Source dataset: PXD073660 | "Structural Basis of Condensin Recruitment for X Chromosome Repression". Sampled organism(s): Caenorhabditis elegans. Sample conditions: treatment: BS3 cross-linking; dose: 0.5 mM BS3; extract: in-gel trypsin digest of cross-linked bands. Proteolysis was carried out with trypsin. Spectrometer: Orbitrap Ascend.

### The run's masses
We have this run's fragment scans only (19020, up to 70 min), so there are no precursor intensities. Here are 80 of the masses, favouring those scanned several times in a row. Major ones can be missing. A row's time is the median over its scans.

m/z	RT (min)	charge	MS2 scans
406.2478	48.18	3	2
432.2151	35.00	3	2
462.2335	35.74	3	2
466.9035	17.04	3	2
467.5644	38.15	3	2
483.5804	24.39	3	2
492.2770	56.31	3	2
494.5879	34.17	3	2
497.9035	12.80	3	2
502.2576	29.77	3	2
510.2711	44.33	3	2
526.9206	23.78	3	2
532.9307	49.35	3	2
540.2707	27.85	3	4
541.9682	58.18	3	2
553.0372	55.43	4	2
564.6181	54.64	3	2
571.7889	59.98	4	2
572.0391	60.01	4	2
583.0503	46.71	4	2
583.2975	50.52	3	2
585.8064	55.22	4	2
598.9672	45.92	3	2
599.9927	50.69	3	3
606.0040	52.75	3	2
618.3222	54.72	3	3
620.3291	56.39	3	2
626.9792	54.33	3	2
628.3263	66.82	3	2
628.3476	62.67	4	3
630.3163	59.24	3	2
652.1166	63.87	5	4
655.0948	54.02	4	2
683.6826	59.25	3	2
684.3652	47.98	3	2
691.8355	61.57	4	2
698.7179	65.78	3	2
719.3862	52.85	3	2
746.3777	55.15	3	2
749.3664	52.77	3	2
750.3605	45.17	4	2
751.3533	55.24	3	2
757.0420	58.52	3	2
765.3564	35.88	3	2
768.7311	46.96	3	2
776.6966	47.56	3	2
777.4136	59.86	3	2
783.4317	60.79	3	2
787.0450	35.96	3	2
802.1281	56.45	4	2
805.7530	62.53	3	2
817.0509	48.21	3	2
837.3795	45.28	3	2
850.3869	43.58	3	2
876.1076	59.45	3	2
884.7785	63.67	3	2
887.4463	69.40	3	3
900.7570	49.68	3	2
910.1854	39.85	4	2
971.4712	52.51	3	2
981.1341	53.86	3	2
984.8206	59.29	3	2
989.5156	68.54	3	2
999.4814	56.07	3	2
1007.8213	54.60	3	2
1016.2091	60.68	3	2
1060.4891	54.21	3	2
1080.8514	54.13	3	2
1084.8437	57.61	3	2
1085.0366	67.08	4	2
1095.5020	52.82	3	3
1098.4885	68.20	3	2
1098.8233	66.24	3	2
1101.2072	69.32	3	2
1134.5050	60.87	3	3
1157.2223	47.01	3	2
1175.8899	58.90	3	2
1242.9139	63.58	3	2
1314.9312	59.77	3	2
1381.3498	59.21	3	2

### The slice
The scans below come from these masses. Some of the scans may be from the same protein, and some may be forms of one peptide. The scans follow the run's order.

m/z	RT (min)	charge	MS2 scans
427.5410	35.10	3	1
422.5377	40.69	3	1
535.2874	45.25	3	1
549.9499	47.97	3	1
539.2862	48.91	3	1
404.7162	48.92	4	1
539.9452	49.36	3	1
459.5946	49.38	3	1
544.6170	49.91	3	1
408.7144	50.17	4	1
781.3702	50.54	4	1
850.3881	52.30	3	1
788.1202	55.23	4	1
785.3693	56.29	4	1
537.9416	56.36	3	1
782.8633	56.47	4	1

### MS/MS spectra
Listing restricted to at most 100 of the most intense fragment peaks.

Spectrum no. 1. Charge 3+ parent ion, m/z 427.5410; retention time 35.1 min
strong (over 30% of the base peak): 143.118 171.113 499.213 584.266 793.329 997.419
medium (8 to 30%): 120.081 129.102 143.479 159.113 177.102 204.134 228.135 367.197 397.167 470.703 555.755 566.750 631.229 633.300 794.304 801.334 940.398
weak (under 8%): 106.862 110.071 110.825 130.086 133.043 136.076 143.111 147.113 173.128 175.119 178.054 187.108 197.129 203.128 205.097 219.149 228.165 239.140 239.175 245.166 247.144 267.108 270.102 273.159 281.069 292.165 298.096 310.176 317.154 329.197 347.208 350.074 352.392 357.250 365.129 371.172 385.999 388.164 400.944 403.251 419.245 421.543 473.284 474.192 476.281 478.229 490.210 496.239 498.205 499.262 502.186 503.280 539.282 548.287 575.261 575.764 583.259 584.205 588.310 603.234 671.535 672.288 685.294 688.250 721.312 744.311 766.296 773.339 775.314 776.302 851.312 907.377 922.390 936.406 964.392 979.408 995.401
Matches:
1. IGIGFC(cam)HE(cam)YK (confidence 70%)
2. something unlisted (confidence 30%)
Source protein: Chromosome condensation protein dpy-27 (dpy-27, P48996), if the peptide is right
Peak identities:
mz,ion
110.071,immonium H
120.081,immonium F
129.102,y1-H2O
130.086,y1-NH3
133.043,immonium C(cam)
136.076,immonium Y
143.118,a2
147.113,y1
171.113,b2
177.102,internal GF-CO
205.097,internal GF
228.135,internal GIG
270.102,internal C(cam)H-CO
292.165,y2-H2O
298.096,internal C(cam)H
310.176,y2
317.154,y4²⁺
365.129,internal GFC(cam)
388.164,y5-H2O²⁺
397.167,y5²⁺
470.703,y6²⁺
478.229,y3-H2O
490.210,y7-H2O²⁺
496.239,y3
499.213,y7²⁺
502.186,internal GFC(cam)H
555.755,y8²⁺
575.261,y9-H2O²⁺
584.266,y9²⁺
631.229,internal FC(cam)HE(cam)
633.300,y4
775.314,y5-H2O
776.302,y5-NH3
793.329,y5
922.390,y6-H2O
940.398,y6
979.408,y7-H2O
997.419,y7

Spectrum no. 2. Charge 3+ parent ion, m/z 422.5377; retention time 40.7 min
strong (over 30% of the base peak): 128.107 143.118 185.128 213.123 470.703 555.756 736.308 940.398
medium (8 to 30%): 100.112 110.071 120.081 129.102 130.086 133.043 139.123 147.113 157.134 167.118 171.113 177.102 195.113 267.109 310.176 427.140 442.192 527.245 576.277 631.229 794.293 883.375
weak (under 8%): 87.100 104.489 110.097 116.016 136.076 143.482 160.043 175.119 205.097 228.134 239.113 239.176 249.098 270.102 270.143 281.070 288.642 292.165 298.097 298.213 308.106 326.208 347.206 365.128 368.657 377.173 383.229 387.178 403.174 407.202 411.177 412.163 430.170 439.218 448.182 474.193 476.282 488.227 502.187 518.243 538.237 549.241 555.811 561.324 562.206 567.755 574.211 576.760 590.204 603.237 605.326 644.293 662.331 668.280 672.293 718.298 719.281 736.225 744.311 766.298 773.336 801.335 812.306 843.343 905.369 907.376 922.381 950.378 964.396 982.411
Matches:
1. (ac)-IGIGFC(cam)HEYK (confidence 85%)
2. something unlisted (confidence 15%)
Source protein: Chromosome condensation protein dpy-27 (dpy-27, P48996)
Peak identities:
mz,ion
110.071,immonium H
120.081,immonium F
128.107,a1
129.102,y1-H2O
130.086,y1-NH3
133.043,immonium C(cam)
136.076,immonium Y
143.118,internal GI-CO
147.113,y1
171.113,internal GI
177.102,internal GF-CO
185.128,a2
195.113,b2-H2O
205.097,internal GF
213.123,b2
228.134,internal GIG
239.113,internal HE-CO
249.098,internal HE-H2O
267.109,internal HE
270.102,internal C(cam)H-CO
288.642,y4²⁺
292.165,y2-H2O
298.097,internal C(cam)H
298.213,a3
308.106,internal FC(cam)
310.176,y2
326.208,b3
365.128,internal GFC(cam)
368.657,y5²⁺
383.229,b4
412.163,internal HEY-H2O
427.140,internal C(cam)HE
430.170,internal HEY
439.218,y3
442.192,y6²⁺
470.703,y7²⁺
502.187,internal GFC(cam)H
518.243,y8-H2O²⁺
527.245,y8²⁺
555.756,y9²⁺
574.211,internal FC(cam)HE
576.277,y4
590.204,internal C(cam)HEY
718.298,y5-H2O
719.281,y5-NH3
736.308,y5
883.375,y6
922.381,y7-H2O
940.398,y7

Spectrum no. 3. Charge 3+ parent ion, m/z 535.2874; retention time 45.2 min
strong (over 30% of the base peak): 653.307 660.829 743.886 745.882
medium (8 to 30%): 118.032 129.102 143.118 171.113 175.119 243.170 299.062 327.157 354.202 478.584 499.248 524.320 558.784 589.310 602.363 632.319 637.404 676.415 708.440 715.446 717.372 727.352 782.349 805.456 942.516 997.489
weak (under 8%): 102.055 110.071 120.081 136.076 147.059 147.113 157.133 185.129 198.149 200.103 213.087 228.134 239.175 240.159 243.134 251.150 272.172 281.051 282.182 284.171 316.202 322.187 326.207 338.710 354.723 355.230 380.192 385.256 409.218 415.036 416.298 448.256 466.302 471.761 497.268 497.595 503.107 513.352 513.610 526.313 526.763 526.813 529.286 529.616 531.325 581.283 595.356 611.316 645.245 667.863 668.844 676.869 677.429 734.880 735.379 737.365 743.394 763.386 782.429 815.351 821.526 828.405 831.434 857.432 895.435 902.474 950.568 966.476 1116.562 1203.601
Matches:
1. IGIGFC(pam)HEYKLPR (confidence 90%)
Source protein: Chromosome condensation protein dpy-27 (dpy-27, P48996)
Peak identities:
mz,ion
102.055,immonium E
110.071,immonium H
120.081,immonium F
136.076,immonium Y
143.118,a2
171.113,b2
175.119,y1
228.134,internal GIG
272.172,y2
338.710,y5²⁺
385.256,y3
471.761,y7²⁺
478.584,y11³⁺
513.352,y4
529.286,prec-H2O³⁺
529.616,prec-H2O³⁺ 13C
558.784,y8²⁺
632.319,y9²⁺
660.829,y10²⁺
676.415,y5
717.372,y11²⁺
737.365,y12-NH3²⁺
745.882,y12²⁺
805.456,y6
942.516,y7
1116.562,y8

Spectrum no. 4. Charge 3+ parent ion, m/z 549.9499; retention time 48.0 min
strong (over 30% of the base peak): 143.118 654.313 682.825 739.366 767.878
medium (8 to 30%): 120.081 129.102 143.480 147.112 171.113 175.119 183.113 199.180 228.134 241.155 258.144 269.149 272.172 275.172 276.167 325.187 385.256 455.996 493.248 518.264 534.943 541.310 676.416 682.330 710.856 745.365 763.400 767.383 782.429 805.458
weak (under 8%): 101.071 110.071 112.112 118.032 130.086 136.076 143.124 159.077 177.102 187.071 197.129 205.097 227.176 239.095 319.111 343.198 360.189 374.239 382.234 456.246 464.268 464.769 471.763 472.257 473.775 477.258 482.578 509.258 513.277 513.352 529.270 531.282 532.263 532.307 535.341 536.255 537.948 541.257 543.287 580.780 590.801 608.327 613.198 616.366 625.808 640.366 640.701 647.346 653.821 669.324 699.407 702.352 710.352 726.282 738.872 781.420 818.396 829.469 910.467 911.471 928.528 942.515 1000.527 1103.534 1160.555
Matches: none found

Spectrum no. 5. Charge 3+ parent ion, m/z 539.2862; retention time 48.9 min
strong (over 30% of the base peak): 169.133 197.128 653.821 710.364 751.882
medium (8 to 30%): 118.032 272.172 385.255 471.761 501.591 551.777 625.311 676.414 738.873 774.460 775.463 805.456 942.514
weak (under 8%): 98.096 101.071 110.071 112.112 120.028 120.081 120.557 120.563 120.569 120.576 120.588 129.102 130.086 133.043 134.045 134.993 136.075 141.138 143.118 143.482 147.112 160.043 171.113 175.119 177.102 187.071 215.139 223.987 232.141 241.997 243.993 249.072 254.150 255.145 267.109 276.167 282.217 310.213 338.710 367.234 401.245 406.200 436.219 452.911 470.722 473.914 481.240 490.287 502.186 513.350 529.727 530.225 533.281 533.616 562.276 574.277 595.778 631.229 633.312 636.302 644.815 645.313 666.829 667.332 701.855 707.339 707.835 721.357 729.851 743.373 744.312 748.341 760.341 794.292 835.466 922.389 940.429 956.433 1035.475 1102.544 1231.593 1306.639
Relative to scan 3, the neutral mass is about 12.00 Da heavier. Recurring here: that scan's y2, y3, y4, y5, y5²⁺, y6, y7 and y7²⁺.
Matches:
1. (+26)-IGIGFC(cam)HEYKLPR (confidence 50%)
2. something unlisted (confidence 50%)
Source protein: Chromosome condensation protein dpy-27 (dpy-27, P48996), if the peptide is right
Peak identities:
mz,ion
110.071,immonium H
112.112,a1
120.081,immonium F
133.043,immonium C(cam)
136.075,immonium Y
143.118,internal GI-CO
169.133,a2
171.113,internal GI
175.119,y1
197.128,b2
255.145,y2-NH3
267.109,internal HE
272.172,y2
282.217,a3
310.213,b3
338.710,y5²⁺
367.234,b4
385.255,y3
406.200,b7²⁺
436.219,y10³⁺
470.722,b8²⁺
471.761,y7²⁺
473.914,y11³⁺
502.186,internal GFC(cam)H
513.350,y4
533.281,prec-H2O³⁺
533.616,prec-H2O³⁺ 13C
551.777,y8²⁺
625.311,y9²⁺
644.815,y10-H2O²⁺
645.313,y10-NH3²⁺
653.821,y10²⁺
676.414,y5
701.855,y11-NH3²⁺
710.364,y11²⁺
738.873,y12²⁺
805.456,y6
940.429,b8
942.514,y7
1102.544,y8
1231.593,b10
1306.639,y10

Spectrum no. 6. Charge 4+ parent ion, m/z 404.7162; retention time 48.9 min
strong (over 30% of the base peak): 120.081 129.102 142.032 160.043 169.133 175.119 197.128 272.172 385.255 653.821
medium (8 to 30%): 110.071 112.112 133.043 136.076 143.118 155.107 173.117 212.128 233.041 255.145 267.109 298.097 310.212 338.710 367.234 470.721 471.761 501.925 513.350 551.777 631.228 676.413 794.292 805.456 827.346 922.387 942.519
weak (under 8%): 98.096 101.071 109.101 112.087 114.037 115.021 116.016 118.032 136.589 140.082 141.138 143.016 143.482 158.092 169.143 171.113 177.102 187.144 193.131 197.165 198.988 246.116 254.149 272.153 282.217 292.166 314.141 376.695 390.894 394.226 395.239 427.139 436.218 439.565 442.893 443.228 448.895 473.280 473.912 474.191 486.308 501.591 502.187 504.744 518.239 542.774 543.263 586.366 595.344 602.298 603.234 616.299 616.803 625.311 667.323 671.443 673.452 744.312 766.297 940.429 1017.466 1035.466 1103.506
Compared with scan 3, this peptide measures about 12.00 Da heavier. Recurring here: that scan's y2, y3, y4, y5, y5²⁺, y6, y7 and y7²⁺.
Matches:
1. (+26)-IGIGFC(cam)HEYKLPR (confidence 85%)
2. something unlisted (confidence 15%)
Source protein: Chromosome condensation protein dpy-27 (dpy-27, P48996)
Peak identities:
mz,ion
110.071,immonium H
112.087,immonium R-NH3
112.112,a1
120.081,immonium F
133.043,immonium C(cam)
136.076,immonium Y
136.589,y2²⁺
143.118,internal GI-CO
158.092,y1-NH3
169.133,a2
171.113,internal GI
175.119,y1
193.131,y3²⁺
197.128,b2
255.145,y2-NH3
267.109,internal HE
272.172,y2
282.217,a3
292.166,internal YK
298.097,internal C(cam)H
310.212,b3
338.710,y5²⁺
367.234,b4
385.255,y3
394.226,y6-H2O²⁺
427.139,internal C(cam)HE
436.218,y10³⁺
448.895,b11³⁺
470.721,b8²⁺
471.761,y7²⁺
473.912,y11³⁺
502.187,internal GFC(cam)H
513.350,y4
542.774,y8-H2O²⁺
543.263,y8-NH3²⁺
551.777,y8²⁺
616.299,b10²⁺
616.803,y9-NH3²⁺
625.311,y9²⁺
653.821,y10²⁺
676.413,y5
805.456,y6
940.429,b8
942.519,y7
1103.506,b9

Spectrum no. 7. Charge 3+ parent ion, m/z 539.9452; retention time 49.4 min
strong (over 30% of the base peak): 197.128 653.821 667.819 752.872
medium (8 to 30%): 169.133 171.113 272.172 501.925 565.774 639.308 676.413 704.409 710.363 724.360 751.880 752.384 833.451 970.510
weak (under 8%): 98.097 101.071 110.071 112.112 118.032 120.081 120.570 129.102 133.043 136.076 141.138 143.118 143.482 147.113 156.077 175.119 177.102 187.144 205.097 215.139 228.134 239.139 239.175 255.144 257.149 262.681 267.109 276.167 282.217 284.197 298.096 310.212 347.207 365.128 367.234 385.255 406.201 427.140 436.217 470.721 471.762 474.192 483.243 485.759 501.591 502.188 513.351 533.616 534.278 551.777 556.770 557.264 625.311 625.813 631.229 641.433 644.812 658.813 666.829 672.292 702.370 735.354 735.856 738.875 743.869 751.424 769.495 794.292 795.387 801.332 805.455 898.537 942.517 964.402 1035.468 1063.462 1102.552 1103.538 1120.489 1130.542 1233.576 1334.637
Matches: unidentified

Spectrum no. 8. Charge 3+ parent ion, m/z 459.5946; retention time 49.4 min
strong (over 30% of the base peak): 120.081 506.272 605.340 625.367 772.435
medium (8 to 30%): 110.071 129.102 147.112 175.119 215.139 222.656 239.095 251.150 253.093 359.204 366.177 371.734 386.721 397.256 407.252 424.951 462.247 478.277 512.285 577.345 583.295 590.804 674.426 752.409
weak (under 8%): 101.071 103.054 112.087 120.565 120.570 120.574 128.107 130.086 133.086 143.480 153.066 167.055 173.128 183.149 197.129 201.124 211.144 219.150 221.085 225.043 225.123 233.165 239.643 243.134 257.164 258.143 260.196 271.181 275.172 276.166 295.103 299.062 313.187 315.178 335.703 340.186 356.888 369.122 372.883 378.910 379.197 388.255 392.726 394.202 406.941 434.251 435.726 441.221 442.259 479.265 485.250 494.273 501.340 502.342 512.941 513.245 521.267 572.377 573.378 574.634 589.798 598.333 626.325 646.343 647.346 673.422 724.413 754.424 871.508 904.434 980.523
Matches:
1. RTTFVFLDHLK (confidence 99%)
Source protein: Chromosome condensation protein dpy-27 (dpy-27, P48996)
Peak identities:
mz,ion
110.071,immonium H
112.087,immonium R-NH3
120.081,immonium F
120.574,b2-H2O²⁺
129.102,y1-H2O
130.086,y1-NH3
147.112,y1
251.150,internal HL
253.093,internal DH
260.196,y2
313.187,y5²⁺
359.204,b3
366.177,internal LDH
386.721,y6²⁺
397.256,y3
478.277,a4
479.265,internal LDHL
494.273,y4-H2O
506.272,b4
512.285,y4
513.245,internal FLDH
577.345,a5
605.340,b5
625.367,y5
724.413,a6
752.409,b6
754.424,y6-H2O
772.435,y6
871.508,y7
980.523,b8

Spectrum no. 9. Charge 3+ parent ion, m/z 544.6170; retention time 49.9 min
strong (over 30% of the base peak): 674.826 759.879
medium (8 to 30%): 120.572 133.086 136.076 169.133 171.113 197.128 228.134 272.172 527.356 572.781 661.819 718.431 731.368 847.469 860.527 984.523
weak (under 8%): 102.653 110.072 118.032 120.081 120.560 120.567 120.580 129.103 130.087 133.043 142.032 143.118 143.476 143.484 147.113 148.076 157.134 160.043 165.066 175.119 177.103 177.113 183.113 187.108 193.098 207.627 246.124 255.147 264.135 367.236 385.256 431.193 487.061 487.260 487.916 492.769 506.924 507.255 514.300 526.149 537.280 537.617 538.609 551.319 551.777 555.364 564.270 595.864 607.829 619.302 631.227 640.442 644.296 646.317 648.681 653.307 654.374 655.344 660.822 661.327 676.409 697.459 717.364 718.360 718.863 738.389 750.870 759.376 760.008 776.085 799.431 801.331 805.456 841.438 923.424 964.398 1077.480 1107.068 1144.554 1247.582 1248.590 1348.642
Compared with scan 6, the neutral mass is about 15.99 Da heavier. Recurring here: that scan's y1, y2 and y3.
Matches:
1. IGIGFC(cam)HEYK(ac)LPR (confidence 90%)
Source protein: Chromosome condensation protein dpy-27 (dpy-27, P48996)
Peak identities:
mz,ion
110.072,immonium H
120.081,immonium F
133.043,immonium C(cam)
136.076,immonium Y
143.118,a2
171.113,b2
175.119,y1
228.134,internal GIG
255.147,y2-NH3
272.172,y2
385.256,y3
487.916,y11³⁺
492.769,y7²⁺
506.924,y12³⁺
507.255,y12³⁺ 13C
538.609,prec-H2O³⁺
555.364,y4
564.270,y8-NH3²⁺
572.781,y8²⁺
646.317,y9²⁺
674.826,y10²⁺
718.431,y5
731.368,y11²⁺
750.870,y12-H2O²⁺
759.879,y12²⁺
847.469,y6
984.523,y7
1077.480,b9
1144.554,y8
1247.582,b10
1248.590,b10 13C
1348.642,y10

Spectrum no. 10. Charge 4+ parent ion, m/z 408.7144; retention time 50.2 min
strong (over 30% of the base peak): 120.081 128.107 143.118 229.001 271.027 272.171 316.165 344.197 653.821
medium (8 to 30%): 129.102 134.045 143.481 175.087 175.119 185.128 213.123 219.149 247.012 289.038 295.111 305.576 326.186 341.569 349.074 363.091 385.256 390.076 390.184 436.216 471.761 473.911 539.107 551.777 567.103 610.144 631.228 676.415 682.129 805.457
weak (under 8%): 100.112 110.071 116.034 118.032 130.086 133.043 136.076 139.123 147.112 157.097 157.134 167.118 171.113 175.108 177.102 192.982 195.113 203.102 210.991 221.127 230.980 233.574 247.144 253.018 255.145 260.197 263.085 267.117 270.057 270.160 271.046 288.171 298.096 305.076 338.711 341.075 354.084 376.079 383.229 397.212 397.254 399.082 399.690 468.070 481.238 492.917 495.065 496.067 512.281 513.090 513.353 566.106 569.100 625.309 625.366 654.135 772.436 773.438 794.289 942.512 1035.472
The same neutral mass as scan 9, at another charge and at about the same time. A modification may sit on another residue here, which would move the fragments between the two sites. The peaks in common include scan 9's y1, y2 and y3.
Matches:
1. (ac)-IGIGFC(cam)HEYKLPR (confidence 80%)
2. something unlisted (confidence 20%)
Source protein: Chromosome condensation protein dpy-27 (dpy-27, P48996), if the peptide is right
Peak identities:
mz,ion
110.071,immonium H
120.081,immonium F
128.107,a1
133.043,immonium C(cam)
136.076,immonium Y
175.119,y1
185.128,a2
195.113,b2-H2O
213.123,b2
255.145,y2-NH3
272.171,y2
338.711,y5²⁺
383.229,b4
385.256,y3
436.216,y10³⁺
471.761,y7²⁺
473.911,y11³⁺
492.917,y12³⁺
513.353,y4
551.777,y8²⁺
625.309,y9²⁺
653.821,y10²⁺
676.415,y5
805.457,y6
942.512,y7

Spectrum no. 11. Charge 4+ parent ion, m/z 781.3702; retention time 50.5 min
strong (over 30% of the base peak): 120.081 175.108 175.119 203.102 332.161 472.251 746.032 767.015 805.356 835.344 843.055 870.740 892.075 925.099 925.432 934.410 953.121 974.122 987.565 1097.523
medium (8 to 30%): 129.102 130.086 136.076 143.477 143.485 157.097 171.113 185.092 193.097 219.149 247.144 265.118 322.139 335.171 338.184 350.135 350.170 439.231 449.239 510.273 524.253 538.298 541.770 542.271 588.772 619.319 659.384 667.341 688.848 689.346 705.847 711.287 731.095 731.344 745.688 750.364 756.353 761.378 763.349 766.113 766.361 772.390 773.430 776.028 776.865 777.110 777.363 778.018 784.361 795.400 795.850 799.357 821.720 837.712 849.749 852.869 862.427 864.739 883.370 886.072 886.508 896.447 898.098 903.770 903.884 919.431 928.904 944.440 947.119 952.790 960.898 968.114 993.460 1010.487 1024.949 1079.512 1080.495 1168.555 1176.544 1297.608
Matches:
1. TTFVFLDHLKDTDTSGM(diox)DSTMKFPAER (confidence 25%)
2. TTFVFLDHLKDTDTSGMDSTM(diox)KFPAER (confidence 15%)
3. something unlisted (confidence 60%)
Source protein: Chromosome condensation protein dpy-27 (dpy-27, P48996), if the peptide is right
Peak identities (best match):
mz,ion
120.081,immonium F
175.108,a2
175.119,y1
185.092,b2-H2O
203.102,b2
332.161,b3-H2O
350.170,b3
449.239,b4
472.251,y4
619.319,y5
767.015,y20³⁺
776.865,prec-H2O⁴⁺
777.110,prec-NH3⁴⁺
777.363,prec-NH3⁴⁺ 13C
805.356,y21³⁺
843.055,y22³⁺
852.869,y15²⁺
892.075,y23³⁺
925.099,y24³⁺
925.432,y24³⁺ 13C
960.898,y17²⁺
974.122,y25³⁺
1024.949,y18²⁺

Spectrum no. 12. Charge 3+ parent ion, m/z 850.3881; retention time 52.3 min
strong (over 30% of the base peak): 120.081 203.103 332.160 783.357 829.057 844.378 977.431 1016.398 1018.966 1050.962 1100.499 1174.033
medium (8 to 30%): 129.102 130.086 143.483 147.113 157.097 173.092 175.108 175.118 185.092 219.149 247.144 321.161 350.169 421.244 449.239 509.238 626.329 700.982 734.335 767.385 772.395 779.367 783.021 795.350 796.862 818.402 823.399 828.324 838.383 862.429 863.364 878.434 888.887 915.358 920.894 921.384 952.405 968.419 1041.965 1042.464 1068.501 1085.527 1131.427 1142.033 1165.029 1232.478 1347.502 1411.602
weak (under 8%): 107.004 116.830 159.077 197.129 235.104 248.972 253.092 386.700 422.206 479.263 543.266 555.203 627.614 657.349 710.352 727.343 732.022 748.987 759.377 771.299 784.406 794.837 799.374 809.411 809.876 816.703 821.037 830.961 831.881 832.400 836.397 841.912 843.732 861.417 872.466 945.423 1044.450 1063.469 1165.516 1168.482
Matches: none found

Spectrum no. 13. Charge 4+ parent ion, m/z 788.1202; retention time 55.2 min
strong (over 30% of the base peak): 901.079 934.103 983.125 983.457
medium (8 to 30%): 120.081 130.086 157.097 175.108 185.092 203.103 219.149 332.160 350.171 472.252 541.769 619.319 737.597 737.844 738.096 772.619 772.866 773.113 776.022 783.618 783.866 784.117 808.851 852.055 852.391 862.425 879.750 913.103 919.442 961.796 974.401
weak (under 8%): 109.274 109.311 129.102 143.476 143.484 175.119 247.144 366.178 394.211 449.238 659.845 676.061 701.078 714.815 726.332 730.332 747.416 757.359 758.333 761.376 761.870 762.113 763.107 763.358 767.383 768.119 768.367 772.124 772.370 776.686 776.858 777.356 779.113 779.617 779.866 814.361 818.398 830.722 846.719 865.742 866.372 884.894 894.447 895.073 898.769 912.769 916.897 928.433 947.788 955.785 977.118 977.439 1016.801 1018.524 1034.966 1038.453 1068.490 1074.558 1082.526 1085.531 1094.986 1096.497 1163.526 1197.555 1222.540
Matches: none found

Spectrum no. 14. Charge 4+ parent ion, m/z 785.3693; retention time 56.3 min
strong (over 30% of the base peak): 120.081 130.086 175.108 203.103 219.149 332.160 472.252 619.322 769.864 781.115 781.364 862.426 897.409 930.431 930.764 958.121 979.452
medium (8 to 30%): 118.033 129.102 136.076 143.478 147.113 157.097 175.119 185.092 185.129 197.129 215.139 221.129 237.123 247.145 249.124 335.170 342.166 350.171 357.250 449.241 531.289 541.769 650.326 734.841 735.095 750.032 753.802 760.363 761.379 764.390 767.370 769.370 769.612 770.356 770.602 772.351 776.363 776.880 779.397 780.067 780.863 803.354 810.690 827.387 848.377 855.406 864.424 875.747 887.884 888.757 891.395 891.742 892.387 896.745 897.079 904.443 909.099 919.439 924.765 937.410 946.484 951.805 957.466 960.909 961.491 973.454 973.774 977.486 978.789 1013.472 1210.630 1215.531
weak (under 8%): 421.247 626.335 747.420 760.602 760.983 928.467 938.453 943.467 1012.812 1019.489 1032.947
Matches:
1. TTFVFLDHLKDTDTSGM(diox)DSTM(ox)KFPAER (confidence 85%)
2. something unlisted (confidence 15%)
Source protein: Chromosome condensation protein dpy-27 (dpy-27, P48996)
Peak identities:
mz,ion
120.081,immonium F
175.108,a2
175.119,y1
185.092,b2-H2O
203.103,b2
219.149,internal FV-CO
221.129,internal TF-CO
247.145,internal FV
249.124,internal TF
332.160,b3-H2O
350.171,b3
421.247,a4
449.241,b4
472.252,y4
541.769,y9²⁺
619.322,y5
734.841,y25⁴⁺
735.095,y25⁴⁺ 13C
747.420,y6
769.370,prec-CH4SO⁴⁺
772.351,y20³⁺
780.863,prec-H2O⁴⁺
781.115,prec-NH3⁴⁺
781.364,prec-NH3⁴⁺ 13C
803.354,y14²⁺
810.690,y21³⁺
848.377,y22³⁺
897.409,y23³⁺
930.431,y24³⁺
930.764,y24³⁺ 13C
943.467,b8-H2O
977.486,y8-H2O
979.452,y25³⁺
1032.947,y18²⁺
1215.531,y21²⁺

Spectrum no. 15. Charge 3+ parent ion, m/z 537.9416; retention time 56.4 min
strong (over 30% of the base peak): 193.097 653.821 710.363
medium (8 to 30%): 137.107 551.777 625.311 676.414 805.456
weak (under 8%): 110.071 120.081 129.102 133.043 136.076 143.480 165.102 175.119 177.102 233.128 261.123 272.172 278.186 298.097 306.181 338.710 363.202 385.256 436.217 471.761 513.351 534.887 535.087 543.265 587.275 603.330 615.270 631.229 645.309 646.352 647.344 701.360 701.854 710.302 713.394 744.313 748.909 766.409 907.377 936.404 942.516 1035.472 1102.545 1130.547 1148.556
Matches: none found

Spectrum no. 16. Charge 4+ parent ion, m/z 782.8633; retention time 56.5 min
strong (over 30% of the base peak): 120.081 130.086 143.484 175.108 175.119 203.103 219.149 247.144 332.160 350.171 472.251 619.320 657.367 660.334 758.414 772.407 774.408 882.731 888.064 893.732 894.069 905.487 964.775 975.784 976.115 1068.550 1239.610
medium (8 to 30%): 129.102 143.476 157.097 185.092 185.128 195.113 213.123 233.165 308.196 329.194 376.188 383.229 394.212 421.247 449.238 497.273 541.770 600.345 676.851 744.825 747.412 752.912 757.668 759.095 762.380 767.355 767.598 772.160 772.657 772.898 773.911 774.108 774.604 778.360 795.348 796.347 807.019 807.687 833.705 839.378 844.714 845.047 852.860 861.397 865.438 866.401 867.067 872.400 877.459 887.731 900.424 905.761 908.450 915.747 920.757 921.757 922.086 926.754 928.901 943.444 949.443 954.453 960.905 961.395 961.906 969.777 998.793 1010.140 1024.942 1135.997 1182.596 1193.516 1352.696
Matches:
1. TTFVFLDHLKDTDTSGMDSTM(ox)KFPAER plus a sodium ion in place of a proton (+21.982 Da), site not determined (confidence 30%)
2. TTFVFLDHLKDTDTSGM(ox)DSTMKFPAER with a sodium ion in place of a proton (+21.982 Da); the site is not settled (confidence 5%)
3. something unlisted (confidence 65%)
Source protein: Chromosome condensation protein dpy-27 (dpy-27, P48996), if the peptide is right
Peak identities (best match):
mz,ion
120.081,immonium F
175.108,a2
175.119,y1
185.092,b2-H2O
203.103,b2
332.160,b3-H2O
350.171,b3
394.212,internal FVF
421.247,a4
449.238,b4
472.251,y4
541.770,y9²⁺
619.320,y5
747.412,y6
845.047,y22³⁺
894.069,y23³⁺
976.115,y25³⁺

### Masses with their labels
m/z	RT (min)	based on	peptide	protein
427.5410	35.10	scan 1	IGIGFC(cam)HE(cam)YK (uncertain)	dpy-27, if the peptide is right
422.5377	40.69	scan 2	(ac)-IGIGFC(cam)HEYK	dpy-27
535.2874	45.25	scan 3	IGIGFC(pam)HEYKLPR	dpy-27
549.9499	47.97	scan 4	unknown	-
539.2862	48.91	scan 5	(+26)-IGIGFC(cam)HEYKLPR (uncertain)	dpy-27, if the peptide is right
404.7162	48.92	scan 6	(+26)-IGIGFC(cam)HEYKLPR	dpy-27
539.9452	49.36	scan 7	unknown	-
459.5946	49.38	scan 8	RTTFVFLDHLK	dpy-27
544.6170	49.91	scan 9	IGIGFC(cam)HEYK(ac)LPR	dpy-27
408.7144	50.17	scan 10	(ac)-IGIGFC(cam)HEYKLPR (uncertain)	dpy-27, if the peptide is right
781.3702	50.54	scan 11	TTFVFLDHLKDTDTSGM(diox)DSTMKFPAER (only a guess)	dpy-27, if the peptide is right
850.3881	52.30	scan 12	unknown	-
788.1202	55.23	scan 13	unknown	-
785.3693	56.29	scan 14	TTFVFLDHLKDTDTSGM(diox)DSTM(ox)KFPAER	dpy-27
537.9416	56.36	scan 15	unknown	-
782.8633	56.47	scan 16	TTFVFLDHLKDTDTSGMDSTM(ox)KFPAER, carrying a sodium ion in place of a proton (+21.982 Da) at an undetermined site (only a guess)	dpy-27, if the peptide is right

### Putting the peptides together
- Scans 2, 3, 6, 8, 9 and 14: 4 peptides of Chromosome condensation protein dpy-27 (dpy-27, P48996). These scans cover residues 662-701 of its 1469 residues. Scans 1, 5, 10, 11 and 16 may belong here too.